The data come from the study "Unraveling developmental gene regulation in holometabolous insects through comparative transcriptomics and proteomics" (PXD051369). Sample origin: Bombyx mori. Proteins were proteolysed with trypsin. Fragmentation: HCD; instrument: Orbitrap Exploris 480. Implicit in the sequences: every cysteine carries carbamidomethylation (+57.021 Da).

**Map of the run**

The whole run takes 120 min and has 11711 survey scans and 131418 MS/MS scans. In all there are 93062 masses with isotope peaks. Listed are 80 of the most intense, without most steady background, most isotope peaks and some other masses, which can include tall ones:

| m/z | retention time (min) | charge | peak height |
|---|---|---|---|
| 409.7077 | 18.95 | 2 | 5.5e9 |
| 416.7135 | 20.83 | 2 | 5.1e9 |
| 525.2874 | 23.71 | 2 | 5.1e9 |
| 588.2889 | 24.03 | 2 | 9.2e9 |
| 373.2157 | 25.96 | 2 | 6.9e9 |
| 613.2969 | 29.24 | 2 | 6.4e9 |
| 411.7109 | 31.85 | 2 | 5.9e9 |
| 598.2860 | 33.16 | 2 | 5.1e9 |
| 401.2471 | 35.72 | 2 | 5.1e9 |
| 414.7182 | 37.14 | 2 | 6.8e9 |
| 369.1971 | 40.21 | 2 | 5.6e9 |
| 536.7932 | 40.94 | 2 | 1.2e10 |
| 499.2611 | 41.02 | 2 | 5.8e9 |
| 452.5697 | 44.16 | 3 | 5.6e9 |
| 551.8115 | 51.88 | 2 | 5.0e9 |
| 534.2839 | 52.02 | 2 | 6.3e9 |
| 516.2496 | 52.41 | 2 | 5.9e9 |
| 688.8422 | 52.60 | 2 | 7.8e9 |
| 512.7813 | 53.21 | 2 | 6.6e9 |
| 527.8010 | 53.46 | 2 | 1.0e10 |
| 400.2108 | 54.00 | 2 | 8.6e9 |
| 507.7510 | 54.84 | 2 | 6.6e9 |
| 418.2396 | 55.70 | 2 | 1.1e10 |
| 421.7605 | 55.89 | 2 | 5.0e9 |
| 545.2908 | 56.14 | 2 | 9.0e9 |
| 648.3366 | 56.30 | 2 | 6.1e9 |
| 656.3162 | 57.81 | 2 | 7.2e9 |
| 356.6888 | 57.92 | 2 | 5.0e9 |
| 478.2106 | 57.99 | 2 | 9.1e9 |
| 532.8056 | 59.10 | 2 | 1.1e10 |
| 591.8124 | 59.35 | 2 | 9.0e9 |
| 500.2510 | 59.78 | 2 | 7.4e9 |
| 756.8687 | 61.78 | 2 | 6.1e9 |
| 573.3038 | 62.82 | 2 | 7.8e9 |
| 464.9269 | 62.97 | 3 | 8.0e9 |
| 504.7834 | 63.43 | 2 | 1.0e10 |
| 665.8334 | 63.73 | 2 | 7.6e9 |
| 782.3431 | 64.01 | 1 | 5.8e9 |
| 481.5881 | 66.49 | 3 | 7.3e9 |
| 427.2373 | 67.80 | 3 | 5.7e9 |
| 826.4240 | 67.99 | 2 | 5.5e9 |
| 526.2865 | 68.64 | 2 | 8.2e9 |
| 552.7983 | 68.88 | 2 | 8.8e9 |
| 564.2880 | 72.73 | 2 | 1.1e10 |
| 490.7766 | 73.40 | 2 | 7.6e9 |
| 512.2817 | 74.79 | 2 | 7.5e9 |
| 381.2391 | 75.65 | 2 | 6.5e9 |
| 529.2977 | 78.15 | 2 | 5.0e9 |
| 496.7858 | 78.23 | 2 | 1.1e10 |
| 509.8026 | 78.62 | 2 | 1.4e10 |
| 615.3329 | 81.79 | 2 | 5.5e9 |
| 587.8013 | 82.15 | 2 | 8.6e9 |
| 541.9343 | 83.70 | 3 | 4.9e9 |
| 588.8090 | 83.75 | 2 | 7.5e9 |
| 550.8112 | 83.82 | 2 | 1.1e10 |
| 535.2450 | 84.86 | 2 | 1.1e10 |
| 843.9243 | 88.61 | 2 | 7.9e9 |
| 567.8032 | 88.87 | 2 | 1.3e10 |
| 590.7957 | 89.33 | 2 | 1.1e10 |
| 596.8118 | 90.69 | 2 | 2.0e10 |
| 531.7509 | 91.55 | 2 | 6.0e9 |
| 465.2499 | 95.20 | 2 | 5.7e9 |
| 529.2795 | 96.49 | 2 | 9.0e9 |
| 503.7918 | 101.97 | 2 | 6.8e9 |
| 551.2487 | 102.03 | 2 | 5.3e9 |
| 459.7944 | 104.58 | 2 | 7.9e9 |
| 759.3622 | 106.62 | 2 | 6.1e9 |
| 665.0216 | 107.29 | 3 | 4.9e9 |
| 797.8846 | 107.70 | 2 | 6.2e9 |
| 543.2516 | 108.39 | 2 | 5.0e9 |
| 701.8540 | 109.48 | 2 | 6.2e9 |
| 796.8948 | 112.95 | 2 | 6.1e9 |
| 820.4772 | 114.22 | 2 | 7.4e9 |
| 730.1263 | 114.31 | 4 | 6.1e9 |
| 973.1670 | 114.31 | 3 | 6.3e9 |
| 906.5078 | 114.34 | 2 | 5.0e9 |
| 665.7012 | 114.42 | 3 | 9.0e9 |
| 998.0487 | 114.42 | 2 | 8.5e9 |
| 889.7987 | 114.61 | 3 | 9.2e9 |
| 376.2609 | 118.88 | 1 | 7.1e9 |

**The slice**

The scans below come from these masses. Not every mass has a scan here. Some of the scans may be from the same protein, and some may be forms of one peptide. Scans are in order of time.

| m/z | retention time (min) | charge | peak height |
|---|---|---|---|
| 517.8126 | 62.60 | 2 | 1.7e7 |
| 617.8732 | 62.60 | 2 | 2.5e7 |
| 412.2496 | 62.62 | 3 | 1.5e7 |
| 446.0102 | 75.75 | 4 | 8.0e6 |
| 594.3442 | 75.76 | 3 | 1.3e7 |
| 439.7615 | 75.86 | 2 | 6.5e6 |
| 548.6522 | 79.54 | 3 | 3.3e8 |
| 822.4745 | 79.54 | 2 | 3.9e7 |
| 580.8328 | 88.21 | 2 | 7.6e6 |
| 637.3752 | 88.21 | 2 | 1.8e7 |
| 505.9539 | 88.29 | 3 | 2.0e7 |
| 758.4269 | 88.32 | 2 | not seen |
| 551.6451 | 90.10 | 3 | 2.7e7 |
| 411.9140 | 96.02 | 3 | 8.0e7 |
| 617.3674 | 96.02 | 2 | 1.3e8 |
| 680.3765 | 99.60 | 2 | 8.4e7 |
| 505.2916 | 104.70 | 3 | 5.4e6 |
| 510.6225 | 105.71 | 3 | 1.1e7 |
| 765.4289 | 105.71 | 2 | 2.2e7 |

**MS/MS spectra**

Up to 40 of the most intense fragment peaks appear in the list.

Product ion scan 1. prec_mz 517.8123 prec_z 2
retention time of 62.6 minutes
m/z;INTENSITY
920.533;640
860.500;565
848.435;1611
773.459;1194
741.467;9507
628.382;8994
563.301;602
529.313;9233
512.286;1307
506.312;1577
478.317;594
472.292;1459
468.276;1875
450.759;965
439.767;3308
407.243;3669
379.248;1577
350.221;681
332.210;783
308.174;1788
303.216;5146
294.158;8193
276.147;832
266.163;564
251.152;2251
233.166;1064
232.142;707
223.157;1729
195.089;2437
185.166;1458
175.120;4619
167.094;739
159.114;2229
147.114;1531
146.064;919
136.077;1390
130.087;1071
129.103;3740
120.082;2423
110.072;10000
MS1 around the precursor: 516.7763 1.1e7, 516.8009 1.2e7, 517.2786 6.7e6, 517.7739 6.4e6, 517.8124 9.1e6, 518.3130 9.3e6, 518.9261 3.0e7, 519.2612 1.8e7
Annotation: {"y1": 175.120, "y2": 303.216, "y4": 529.313, "y5": 628.382, "y6": 741.467, "y7^2": 439.767, "y8^2": 468.276, "b3": 294.158, "b4": 407.243, "b5": 506.312, "b8": 860.500, "y4-NH3": 512.286, "b3-H2O": 276.147, "a2": 129.103, "a3": 266.163, "a4": 379.248, "a5": 478.317, "int GH-CO": 167.094, "int GH": 195.089, "int HL-CO": 223.157, "int HL": 251.152, "int GHL": 308.174, "int HLV": 350.221, "imm H": 110.072}
Suggested sequence: VGHLVPEKR (0.99)
Source protein: Apolipophorins (A0A8R2AKU9)

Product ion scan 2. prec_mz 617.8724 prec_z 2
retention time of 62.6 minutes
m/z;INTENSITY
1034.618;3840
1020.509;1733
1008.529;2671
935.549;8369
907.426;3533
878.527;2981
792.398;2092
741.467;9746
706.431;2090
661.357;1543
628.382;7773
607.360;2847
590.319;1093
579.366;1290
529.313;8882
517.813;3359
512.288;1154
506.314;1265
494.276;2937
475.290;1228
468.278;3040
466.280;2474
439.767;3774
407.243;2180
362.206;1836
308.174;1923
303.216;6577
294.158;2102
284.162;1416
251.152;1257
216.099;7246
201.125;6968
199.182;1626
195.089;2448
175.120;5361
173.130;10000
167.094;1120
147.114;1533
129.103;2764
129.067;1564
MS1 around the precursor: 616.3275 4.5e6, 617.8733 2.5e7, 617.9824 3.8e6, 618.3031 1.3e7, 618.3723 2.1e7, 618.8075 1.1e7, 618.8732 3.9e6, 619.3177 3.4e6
Compared with scan 1, this peptide measures about 200.12 Da heavier. The two peak together, so the shorter may have broken off the longer in the ion source. Recurring here: scan 1's y1, y2, y4, y5, y6, y7^2 and y8^2. Moved by the same mass: scan 1's b3 to 494.276 (b5 here), b4 to 607.360 (b6 here), b5 to 706.431 (b7 here).
Annotation: {"y1": 175.120, "y2": 303.216, "y4": 529.313, "y5": 628.382, "y6": 741.467, "y7": 878.527, "y7^2": 439.767, "y8": 935.549, "y8^2": 468.278, "y9": 1034.618, "y9^2": 517.813, "b2": 201.125, "b5": 494.276, "b6": 607.360, "b7": 706.431, "y4-NH3": 512.288, "a2": 173.130, "a5": 466.280, "a6": 579.366, "int GH-CO": 167.094, "int GH": 195.089, "int HL": 251.152, "int VGH": 294.158, "int GHL": 308.174, "int IVGH": 407.243}
Suggested sequence: SIVGHLVPEKR (0.99)
Source protein: Apolipophorins (A0A8R2AKU9)

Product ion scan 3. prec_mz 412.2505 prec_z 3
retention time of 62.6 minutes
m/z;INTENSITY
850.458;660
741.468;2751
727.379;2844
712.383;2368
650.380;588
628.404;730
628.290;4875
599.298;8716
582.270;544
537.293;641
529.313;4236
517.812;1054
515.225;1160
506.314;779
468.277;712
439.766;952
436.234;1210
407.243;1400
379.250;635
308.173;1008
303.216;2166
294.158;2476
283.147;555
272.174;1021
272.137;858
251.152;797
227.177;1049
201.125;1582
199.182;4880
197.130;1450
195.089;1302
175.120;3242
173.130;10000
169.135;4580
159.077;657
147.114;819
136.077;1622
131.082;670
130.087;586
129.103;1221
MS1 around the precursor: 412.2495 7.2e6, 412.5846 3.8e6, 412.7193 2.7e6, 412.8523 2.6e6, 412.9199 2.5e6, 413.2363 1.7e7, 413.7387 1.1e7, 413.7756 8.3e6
The same neutral mass as scan 2, in a different charge state and at about the same time. The peaks in common include that scan's b2, y1, y2, y4, y6, y7^2, y8^2 and y9^2.
Annotation: {"y1": 175.120, "y2": 303.216, "y4": 529.313, "y6": 741.468, "y7^2": 439.766, "y8^2": 468.277, "y9^2": 517.812, "b2": 201.125, "a2": 173.130, "int VGH": 294.158, "int GHL": 308.173, "int IVGH": 407.243}
Suggested sequence: SIVGHLVPEKR (0.99)
Source protein: Apolipophorins (A0A8R2AKU9)

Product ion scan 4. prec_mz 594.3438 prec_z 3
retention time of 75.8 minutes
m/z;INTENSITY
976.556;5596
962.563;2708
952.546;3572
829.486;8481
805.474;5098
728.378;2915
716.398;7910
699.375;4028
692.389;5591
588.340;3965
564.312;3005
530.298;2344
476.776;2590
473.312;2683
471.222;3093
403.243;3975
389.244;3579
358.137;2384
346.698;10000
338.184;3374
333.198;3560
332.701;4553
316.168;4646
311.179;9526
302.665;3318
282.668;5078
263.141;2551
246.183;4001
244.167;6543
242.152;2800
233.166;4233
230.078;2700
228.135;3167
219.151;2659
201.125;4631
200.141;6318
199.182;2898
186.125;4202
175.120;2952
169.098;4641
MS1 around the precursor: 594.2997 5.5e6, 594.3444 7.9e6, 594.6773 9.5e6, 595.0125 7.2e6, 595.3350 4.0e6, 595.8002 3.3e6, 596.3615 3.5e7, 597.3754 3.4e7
Annotation: {"y2": 246.183, "y4": 473.312, "y5": 588.340, "y6": 716.398, "y7": 829.486, "y8": 976.556, "b5^2": 282.668, "b6^2": 311.179, "b7": 692.389, "b7^2": 346.698, "b8": 805.474, "b8^2": 403.243, "b9": 952.546, "b9^2": 476.776, "y6-NH3": 699.375, "b6-NH3^2": 302.665, "b7-NH3^2": 338.184, "int NI-CO": 200.141, "int NI": 228.135, "int DN": 230.078, "int LQ": 242.152, "int QDN": 358.137, "int LQDN": 471.222}
Suggested sequence: KNIAHGALFLQDNLVK (0.99)
Source protein: Apolipophorins (A0A8R2AKU9)

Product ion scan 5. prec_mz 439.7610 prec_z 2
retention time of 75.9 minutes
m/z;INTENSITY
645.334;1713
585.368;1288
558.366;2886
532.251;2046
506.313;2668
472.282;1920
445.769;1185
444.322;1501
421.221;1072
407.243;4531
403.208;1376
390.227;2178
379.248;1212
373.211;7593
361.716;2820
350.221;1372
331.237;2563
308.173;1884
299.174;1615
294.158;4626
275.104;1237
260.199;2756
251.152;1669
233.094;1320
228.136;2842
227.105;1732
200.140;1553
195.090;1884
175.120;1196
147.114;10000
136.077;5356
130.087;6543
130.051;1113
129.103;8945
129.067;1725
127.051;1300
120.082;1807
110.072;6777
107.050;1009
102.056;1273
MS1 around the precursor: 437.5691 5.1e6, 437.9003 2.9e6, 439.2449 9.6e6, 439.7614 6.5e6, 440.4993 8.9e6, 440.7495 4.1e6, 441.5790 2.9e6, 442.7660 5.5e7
Compared with scan 1, the neutral mass is about 156.10 Da lighter. The peaks in common include that scan's b3, b4 and b5. Shifted by that mass, divided by the ion's charge: scan 1's y2 to 147.114 (y1 here), y4 to 373.211 (y3 here), y5 to 472.282 (y4 here), y6 to 585.368 (y5 here), y7^2 to 361.716 (y6^2 here).
Annotation: {"y1": 147.114, "y3": 373.211, "y4": 472.282, "y5": 585.368, "y6^2": 361.716, "y7^2": 390.227, "b3": 294.158, "b4": 407.243, "b5": 506.313, "y1-NH3": 130.087, "a2": 129.103, "a4": 379.248, "int GH": 195.090, "int PE": 227.105, "int HL": 251.152, "int GHL": 308.173, "int HLV": 350.221, "imm E": 102.056, "imm H": 110.072}
Suggested sequence: VGHLVPEK (0.99)
Source protein: Apolipophorins (A0A8R2AKU9)

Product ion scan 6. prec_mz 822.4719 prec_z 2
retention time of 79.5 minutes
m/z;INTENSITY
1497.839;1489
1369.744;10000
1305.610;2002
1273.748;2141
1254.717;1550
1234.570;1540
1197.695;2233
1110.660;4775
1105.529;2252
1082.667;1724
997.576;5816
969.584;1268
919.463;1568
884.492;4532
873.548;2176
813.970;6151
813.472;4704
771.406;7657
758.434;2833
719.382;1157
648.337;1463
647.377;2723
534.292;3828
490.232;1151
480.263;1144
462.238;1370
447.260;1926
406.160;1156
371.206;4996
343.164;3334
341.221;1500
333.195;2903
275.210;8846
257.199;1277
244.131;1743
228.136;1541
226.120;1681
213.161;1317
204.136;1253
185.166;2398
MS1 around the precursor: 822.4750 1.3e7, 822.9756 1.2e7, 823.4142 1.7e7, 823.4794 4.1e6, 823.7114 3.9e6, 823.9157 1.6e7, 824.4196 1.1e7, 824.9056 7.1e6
Annotation: {"y2": 275.210, "y4": 447.260, "y5": 534.292, "y6": 647.377, "y8": 873.548, "y12": 1273.748, "b3": 371.206, "b7": 771.406, "b8": 884.492, "b9": 997.576, "b10": 1110.660, "b11": 1197.695, "b12": 1254.717, "b13": 1369.744, "b14": 1497.839, "y2-H2O": 257.199, "a9": 969.584, "a10": 1082.667, "prec-H2O^2": 813.472, "prec-NH3^2": 813.970, "int DK": 244.131}
Suggested sequence: RVDITADIILSGDKK (0.99)
Source protein: Apolipophorins (A0A8R2AKU9)
Further peaks fit a co-eluting peptide: IVQAEGEAEAAEMLGK [z=2] - y2 204.136, b2 213.161, b3 341.221, y7 719.382, y9 919.463, y11 1105.529, y12 1234.570, y13 1305.610

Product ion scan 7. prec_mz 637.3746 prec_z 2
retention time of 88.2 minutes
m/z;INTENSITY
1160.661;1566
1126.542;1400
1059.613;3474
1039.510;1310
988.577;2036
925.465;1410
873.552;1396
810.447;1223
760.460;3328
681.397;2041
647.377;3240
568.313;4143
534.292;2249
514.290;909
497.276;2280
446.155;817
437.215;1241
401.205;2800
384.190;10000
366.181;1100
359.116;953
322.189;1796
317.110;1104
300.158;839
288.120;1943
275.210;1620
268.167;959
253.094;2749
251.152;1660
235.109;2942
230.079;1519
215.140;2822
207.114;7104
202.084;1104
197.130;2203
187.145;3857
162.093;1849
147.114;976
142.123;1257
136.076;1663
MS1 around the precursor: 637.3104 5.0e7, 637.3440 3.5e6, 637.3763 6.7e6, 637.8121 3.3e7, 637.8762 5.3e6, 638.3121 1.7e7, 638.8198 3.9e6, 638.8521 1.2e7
Against scan 6, the neutral mass is about 370.19 Da lighter. The peaks in common include scan 6's y2, y5, y6 and y8. Shifted by that mass: that scan's b7 to 401.205 (b4 here), b8 to 514.290 (b5 here).
Annotation: {"y1": 147.114, "y2": 275.210, "y5": 534.292, "y6": 647.377, "y7": 760.460, "y8": 873.552, "y9": 988.577, "y10": 1059.613, "y11": 1160.661, "b2": 215.140, "b4": 401.205, "b5": 514.290, "b2-H2O": 197.130, "b3-H2O": 268.167, "a2": 187.145, "int TAD": 288.120, "int ADI": 300.158}
Suggested sequence: ITADIILSGDKK (0.99)
Source protein: Apolipophorins (A0A8R2AKU9)

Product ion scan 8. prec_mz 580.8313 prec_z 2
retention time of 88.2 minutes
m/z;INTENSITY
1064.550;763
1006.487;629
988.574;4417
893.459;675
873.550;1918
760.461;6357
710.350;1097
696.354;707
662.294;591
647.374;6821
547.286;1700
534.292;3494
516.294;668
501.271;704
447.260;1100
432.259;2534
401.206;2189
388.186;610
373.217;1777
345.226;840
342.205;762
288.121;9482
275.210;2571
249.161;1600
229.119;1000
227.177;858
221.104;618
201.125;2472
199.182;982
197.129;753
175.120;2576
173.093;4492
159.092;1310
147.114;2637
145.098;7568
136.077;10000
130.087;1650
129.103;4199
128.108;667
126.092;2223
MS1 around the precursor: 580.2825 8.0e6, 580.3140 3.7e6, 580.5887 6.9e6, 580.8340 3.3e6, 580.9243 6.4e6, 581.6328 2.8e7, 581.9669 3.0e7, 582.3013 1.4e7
Relative to scan 7, this peptide measures about 113.09 Da lighter. The two peak together, so the shorter may have broken off the longer in the ion source. Recurring here: scan 7's y1, y2, y5, y6, y7, y8 and y9. Moved by the same mass: that scan's b4 to 288.121 (b3 here), b5 to 401.206 (b4 here).
Annotation: {"y1": 147.114, "y2": 275.210, "y4": 447.260, "y5": 534.292, "y6": 647.374, "y7": 760.461, "y8": 873.550, "y9": 988.574, "b2": 173.093, "b3": 288.121, "b4": 401.206, "y1-H2O": 129.103, "y1-NH3": 130.087, "a2": 145.098, "int II-CO": 199.182, "int LS": 201.125, "int II": 227.177, "int DI": 229.119, "int DII": 342.205, "int SGDK": 388.186}
Suggested sequence: TADIILSGDKK (0.99)
Source protein: Apolipophorins (A0A8R2AKU9)

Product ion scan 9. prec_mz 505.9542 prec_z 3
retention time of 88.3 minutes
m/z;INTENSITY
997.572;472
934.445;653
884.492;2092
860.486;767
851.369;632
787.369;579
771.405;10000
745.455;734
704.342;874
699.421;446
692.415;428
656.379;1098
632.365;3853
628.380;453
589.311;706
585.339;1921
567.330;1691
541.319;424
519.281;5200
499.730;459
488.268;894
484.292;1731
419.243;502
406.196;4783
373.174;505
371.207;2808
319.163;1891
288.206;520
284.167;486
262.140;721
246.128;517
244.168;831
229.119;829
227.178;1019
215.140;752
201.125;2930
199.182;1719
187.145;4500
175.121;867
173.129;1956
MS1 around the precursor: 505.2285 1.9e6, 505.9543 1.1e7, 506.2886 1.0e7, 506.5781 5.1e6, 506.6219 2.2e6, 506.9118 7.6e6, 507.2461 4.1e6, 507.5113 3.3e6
Against scan 6, this peptide measures about 128.09 Da lighter. Shared peaks include that scan's b3, b7, b8 and b9. Shifted by that mass: scan 6's y4 to 319.163 (y3 here), y5 to 406.196 (y4 here), y6 to 519.281 (y5 here), y8 to 745.455 (y7 here).
Annotation: {"y2": 262.140, "y3": 319.163, "y4": 406.196, "y5": 519.281, "y6": 632.365, "y7": 745.455, "y8": 860.486, "b3": 371.207, "b4": 484.292, "b5": 585.339, "b6": 656.379, "b7": 771.405, "b8": 884.492, "b9": 997.572, "b5-H2O": 567.330, "b5-H2O^2": 284.167, "a6": 628.380, "int LS-CO": 173.129, "int IT-CO": 187.145, "int II-CO": 199.182, "int LS": 201.125, "int IT": 215.140, "int II": 227.178, "int DI": 229.119, "int LSGD": 373.174}
Suggested sequence: RVDITADIILSGDK (0.99)
Source protein: Apolipophorins (A0A8R2AKU9)

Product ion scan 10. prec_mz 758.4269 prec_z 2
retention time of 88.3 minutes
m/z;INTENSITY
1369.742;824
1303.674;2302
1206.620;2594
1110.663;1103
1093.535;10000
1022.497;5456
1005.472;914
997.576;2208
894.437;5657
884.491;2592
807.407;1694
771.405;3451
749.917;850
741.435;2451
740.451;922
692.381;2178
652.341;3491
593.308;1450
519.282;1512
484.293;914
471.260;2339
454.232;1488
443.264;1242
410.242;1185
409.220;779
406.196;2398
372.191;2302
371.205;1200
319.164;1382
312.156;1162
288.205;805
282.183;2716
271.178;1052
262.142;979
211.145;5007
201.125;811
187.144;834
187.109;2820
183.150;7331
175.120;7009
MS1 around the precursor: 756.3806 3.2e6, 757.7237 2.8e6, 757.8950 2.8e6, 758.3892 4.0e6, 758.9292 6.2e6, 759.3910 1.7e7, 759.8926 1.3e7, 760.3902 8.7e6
Same neutral mass as scan 9, at another charge and at about the same time. The peaks in common include that scan's b4, b7, b8, b9, y2, y3, y4 and y5.
Annotation: {"y2": 262.142, "y3": 319.164, "y4": 406.196, "y5": 519.282, "b3": 371.205, "b4": 484.293, "b7": 771.405, "b8": 884.491, "b9": 997.576, "b10": 1110.663, "b13": 1369.742, "prec-NH3^2": 749.917}
Suggested sequence: RVDITADIILSGDK (0.99)
Source protein: Apolipophorins (A0A8R2AKU9)
Further peaks fit a co-eluting peptide: DVPLAQSDVFAAER [z=2] - y1 175.120, b3 312.156, y5 593.308, y6 692.381, y7 807.407, y8 894.437, y9 1022.497, y10 1093.535, y11 1206.620, y12 1303.674

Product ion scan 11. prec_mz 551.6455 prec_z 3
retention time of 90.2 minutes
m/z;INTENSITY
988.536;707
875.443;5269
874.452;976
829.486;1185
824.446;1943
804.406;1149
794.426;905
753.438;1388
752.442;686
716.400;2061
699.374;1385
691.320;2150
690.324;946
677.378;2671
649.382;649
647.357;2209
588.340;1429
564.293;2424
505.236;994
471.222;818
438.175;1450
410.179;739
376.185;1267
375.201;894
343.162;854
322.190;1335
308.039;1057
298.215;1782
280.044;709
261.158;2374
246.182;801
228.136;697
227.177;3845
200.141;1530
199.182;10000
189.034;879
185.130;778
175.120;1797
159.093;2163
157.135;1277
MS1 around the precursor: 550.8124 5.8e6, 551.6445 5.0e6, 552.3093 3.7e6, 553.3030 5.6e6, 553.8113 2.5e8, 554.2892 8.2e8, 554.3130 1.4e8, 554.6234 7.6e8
Relative to scan 4, this peptide measures about 128.09 Da lighter. Recurring here: scan 4's y2, y5, y6 and y7. Moved by the same mass: that scan's b7 to 564.293 (b6 here), b8 to 677.378 (b7 here), b9 to 824.446 (b8 here).
Annotation: {"y2": 246.182, "y5": 588.340, "y6": 716.400, "y7": 829.486, "b2": 228.136, "b6": 564.293, "b7": 677.378, "b8": 824.446, "y6-NH3": 699.374, "a2": 200.141, "a7": 649.382, "int IAH": 322.190, "int DNL": 343.162, "int LQDN": 471.222}
Suggested sequence: NIAHGALFLQDNLVK (0.99)
Source protein: Apolipophorins (A0A8R2AKU9)
Further peaks fit a co-eluting peptide: LIALWENNK [z=2] - b2 227.177, y2 261.158, b3 298.215, y3 375.201, y5 690.324, y7 874.452

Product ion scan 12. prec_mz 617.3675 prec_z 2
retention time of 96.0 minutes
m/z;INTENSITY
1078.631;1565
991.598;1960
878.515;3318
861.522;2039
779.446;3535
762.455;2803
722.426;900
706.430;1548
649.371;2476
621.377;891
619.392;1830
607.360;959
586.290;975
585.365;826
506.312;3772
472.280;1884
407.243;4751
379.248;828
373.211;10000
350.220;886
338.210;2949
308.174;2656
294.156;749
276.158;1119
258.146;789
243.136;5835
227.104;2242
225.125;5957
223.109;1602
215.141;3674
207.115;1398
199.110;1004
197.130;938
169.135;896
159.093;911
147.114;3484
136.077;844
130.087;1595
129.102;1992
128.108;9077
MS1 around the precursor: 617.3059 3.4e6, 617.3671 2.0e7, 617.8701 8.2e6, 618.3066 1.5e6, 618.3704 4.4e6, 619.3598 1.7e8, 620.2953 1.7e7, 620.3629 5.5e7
Relative to scan 5, the neutral mass is about 355.21 Da heavier. Recurring here: scan 5's y1, y3, y4 and y5. Shifted by that mass: scan 5's b3 to 649.371 (b6 here), b4 to 762.455 (b7 here), b5 to 861.522 (b8 here).
Annotation: {"y1": 147.114, "y2": 276.158, "y3": 373.211, "y4": 472.280, "y5": 585.365, "y6": 722.426, "y7": 779.446, "y8": 878.515, "y9": 991.598, "y10": 1078.631, "b2": 243.136, "b6": 649.371, "b7": 762.455, "b8": 861.522, "y1-H2O": 129.102, "y1-NH3": 130.087, "y2-H2O": 258.146, "b2-H2O": 225.125, "b3-H2O": 338.210, "a1": 128.108, "a2": 215.141, "a6": 621.377, "int VP-CO": 169.135, "int VP": 197.130, "int PE-CO": 199.110, "int PE": 227.104, "int VGH": 294.156, "int GHL": 308.174, "int HLV": 350.220, "int IVGH": 407.243}
Suggested sequence: (+42.01)-LSIVGHLVPEK (0.85); alternatively none of these (0.15)
Source protein: Apolipophorins (A0A8R2AKU9)

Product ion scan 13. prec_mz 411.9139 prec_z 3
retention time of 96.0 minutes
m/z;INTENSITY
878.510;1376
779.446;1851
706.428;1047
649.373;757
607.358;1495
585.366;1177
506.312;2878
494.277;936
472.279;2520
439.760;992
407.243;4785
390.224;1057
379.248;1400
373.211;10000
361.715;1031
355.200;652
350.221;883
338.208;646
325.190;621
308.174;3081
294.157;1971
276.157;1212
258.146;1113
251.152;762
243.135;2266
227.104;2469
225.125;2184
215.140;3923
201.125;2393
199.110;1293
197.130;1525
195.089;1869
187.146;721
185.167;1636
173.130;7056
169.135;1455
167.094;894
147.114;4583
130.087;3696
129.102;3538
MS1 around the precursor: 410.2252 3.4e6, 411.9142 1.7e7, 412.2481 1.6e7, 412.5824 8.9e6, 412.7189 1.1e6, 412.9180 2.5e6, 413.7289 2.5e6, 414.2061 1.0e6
The same neutral mass as scan 12, at another charge and at about the same time. Recurring here: that scan's b6, y1, y2, y3, y4, y5, y7 and y8.
Annotation: {"y1": 147.114, "y2": 276.157, "y3": 373.211, "y4": 472.279, "y5": 585.366, "y6^2": 361.715, "y7": 779.446, "y7^2": 390.224, "y8": 878.510, "y8^2": 439.760, "b2": 243.135, "b6": 649.373, "b6^2": 325.190, "y1-H2O": 129.102, "y1-NH3": 130.087, "y2-H2O": 258.146, "y3-H2O": 355.200, "b2-H2O": 225.125, "b3-H2O": 338.208, "a2": 215.140, "int GH-CO": 167.094, "int VP-CO": 169.135, "int SI-CO": 173.130, "int GH": 195.089, "int VP": 197.130, "int PE-CO": 199.110, "int SI": 201.125, "int PE": 227.104, "int HL": 251.152, "int VGH": 294.157, "int GHL": 308.174, "int HLV": 350.221, "int IVGH": 407.243}
Suggested sequence: (+42.01)-LSIVGHLVPEK (0.85); alternatively none of these (0.15)
Source protein: Apolipophorins (A0A8R2AKU9)

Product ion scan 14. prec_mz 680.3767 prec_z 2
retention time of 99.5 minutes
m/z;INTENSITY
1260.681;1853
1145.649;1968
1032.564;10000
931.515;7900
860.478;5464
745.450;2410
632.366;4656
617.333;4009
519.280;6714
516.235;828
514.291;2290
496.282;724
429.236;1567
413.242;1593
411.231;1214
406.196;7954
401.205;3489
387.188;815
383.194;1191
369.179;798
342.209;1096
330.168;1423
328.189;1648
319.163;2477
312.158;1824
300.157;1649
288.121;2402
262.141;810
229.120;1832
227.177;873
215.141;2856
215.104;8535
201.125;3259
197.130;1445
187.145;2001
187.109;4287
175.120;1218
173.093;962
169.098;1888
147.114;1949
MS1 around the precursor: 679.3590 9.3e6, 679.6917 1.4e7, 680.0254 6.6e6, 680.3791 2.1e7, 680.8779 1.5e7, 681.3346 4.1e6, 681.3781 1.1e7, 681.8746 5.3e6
Relative to scan 10, this peptide measures about 156.10 Da lighter. The peaks in common include scan 10's y2, y3, y4 and y5. Shifted by that mass: that scan's b3 to 215.104 (b2 here), b4 to 328.189 (b3 here).
Annotation: {"y1": 147.114, "y2": 262.141, "y3": 319.163, "y4": 406.196, "y5": 519.280, "y6": 632.366, "y7": 745.450, "y8": 860.478, "y9": 931.515, "y10": 1032.564, "y11": 1145.649, "y12": 1260.681, "b2": 215.104, "b3": 328.189, "b4": 429.236, "b4-H2O": 411.231, "a2": 187.109, "int TA": 173.093, "int IT-CO": 187.145, "int IT-H2O": 197.130, "int LS": 201.125, "int IT": 215.141, "int II": 227.177, "int DI": 229.120, "int TAD": 288.121, "int ADI": 300.157, "int DIT-H2O": 312.158, "int DIT": 330.168, "int DITA": 401.205, "int ADII": 413.242}
Suggested sequence: VDITADIILSGDK (0.99)
Source protein: Apolipophorins (A0A8R2AKU9)

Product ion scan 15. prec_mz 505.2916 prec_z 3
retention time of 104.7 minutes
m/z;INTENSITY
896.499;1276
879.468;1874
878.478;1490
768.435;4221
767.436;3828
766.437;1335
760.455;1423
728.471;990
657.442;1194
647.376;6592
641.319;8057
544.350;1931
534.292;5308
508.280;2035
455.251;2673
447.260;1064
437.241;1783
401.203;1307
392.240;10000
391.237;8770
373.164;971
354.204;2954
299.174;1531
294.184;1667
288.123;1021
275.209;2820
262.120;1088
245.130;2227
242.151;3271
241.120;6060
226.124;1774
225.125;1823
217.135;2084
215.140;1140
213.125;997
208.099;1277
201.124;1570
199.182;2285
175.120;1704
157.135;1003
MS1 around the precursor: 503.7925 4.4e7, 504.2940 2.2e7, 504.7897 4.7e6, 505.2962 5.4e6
Relative to scan 6, this peptide measures about 130.08 Da lighter. The peaks in common include that scan's y2, y4, y5 and y6. Moved by the same mass: that scan's b7 to 641.319 (b6 here).
Annotation: {"y2": 275.209, "y4": 447.260, "y5": 534.292, "y6": 647.376, "y7": 760.455, "b2": 241.120, "b3": 354.204, "b4": 455.251, "b6": 641.319, "b4-H2O": 437.241, "b5-H2O": 508.280, "a2": 213.125, "int TAD": 288.123, "int DITA": 401.203}
Suggested sequence: (+26.02)-VDITADIILSGDKK (0.90)
Source protein: Apolipophorins (A0A8R2AKU9)

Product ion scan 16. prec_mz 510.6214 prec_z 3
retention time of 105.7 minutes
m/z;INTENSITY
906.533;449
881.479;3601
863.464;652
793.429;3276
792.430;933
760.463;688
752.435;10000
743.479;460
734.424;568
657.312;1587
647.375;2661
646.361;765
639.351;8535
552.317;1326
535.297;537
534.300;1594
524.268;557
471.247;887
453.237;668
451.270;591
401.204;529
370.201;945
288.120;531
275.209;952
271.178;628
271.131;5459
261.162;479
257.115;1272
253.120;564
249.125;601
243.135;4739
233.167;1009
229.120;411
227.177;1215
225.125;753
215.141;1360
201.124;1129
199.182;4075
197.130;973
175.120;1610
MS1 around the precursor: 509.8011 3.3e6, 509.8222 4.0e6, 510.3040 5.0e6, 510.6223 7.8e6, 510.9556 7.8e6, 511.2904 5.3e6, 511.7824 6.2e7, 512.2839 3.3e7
Compared with scan 15, this peptide measures about 15.99 Da heavier. The peaks in common include scan 15's y2, y6 and y7. Shifted by that mass: scan 15's b2 to 257.115, b3 to 370.201, b4 to 471.247, b6 to 657.312.
Annotation: {"y2": 275.209, "y6": 647.375, "y7": 760.463, "b2": 257.115, "b3": 370.201, "b4": 471.247, "b6": 657.312, "b4-H2O": 453.237, "a2": 229.120}
Suggested sequence: (+42.01)-VDITADIILSGDKK (0.85); alternatively none of these (0.15)
Source protein: Apolipophorins (A0A8R2AKU9)

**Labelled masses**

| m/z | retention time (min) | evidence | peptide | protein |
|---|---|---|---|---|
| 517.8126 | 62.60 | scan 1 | VGHLVPEKR | Apolipophorins (A0A8R2AKU9) |
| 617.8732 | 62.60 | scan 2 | SIVGHLVPEKR | Apolipophorins (A0A8R2AKU9) |
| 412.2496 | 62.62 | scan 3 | SIVGHLVPEKR | Apolipophorins (A0A8R2AKU9) |
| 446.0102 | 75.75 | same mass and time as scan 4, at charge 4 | KNIAHGALFLQDNLVK | Apolipophorins (A0A8R2AKU9) |
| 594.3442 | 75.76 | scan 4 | KNIAHGALFLQDNLVK | Apolipophorins (A0A8R2AKU9) |
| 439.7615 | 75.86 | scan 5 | VGHLVPEK | Apolipophorins (A0A8R2AKU9) |
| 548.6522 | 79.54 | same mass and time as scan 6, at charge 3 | RVDITADIILSGDKK | Apolipophorins (A0A8R2AKU9) |
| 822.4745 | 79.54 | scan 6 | RVDITADIILSGDKK | Apolipophorins (A0A8R2AKU9) |
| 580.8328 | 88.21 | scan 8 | TADIILSGDKK | Apolipophorins (A0A8R2AKU9) |
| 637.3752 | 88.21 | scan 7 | ITADIILSGDKK | Apolipophorins (A0A8R2AKU9) |
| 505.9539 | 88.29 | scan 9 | RVDITADIILSGDK | Apolipophorins (A0A8R2AKU9) |
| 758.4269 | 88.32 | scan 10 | RVDITADIILSGDK | Apolipophorins (A0A8R2AKU9) |
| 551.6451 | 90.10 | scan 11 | NIAHGALFLQDNLVK | Apolipophorins (A0A8R2AKU9) |
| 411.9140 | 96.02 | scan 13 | (+42.01)-LSIVGHLVPEK | Apolipophorins (A0A8R2AKU9) |
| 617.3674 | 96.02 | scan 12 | (+42.01)-LSIVGHLVPEK | Apolipophorins (A0A8R2AKU9) |
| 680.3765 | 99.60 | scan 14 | VDITADIILSGDK | Apolipophorins (A0A8R2AKU9) |
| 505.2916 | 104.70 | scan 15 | (+26.02)-VDITADIILSGDKK | Apolipophorins (A0A8R2AKU9) |
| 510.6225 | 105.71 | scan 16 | (+42.01)-VDITADIILSGDKK | Apolipophorins (A0A8R2AKU9) |
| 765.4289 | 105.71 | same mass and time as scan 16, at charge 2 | (+42.01)-VDITADIILSGDKK | Apolipophorins (A0A8R2AKU9) |

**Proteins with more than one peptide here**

- Scans 1, 2, 3, 4, 5, 6, 7, 8, 9, 10, 11, 12, 13, 14, 15 and 16: 12 peptides of Apolipophorins (A0A8R2AKU9). These scans cover residues 2332-2372 of its 3314 residues.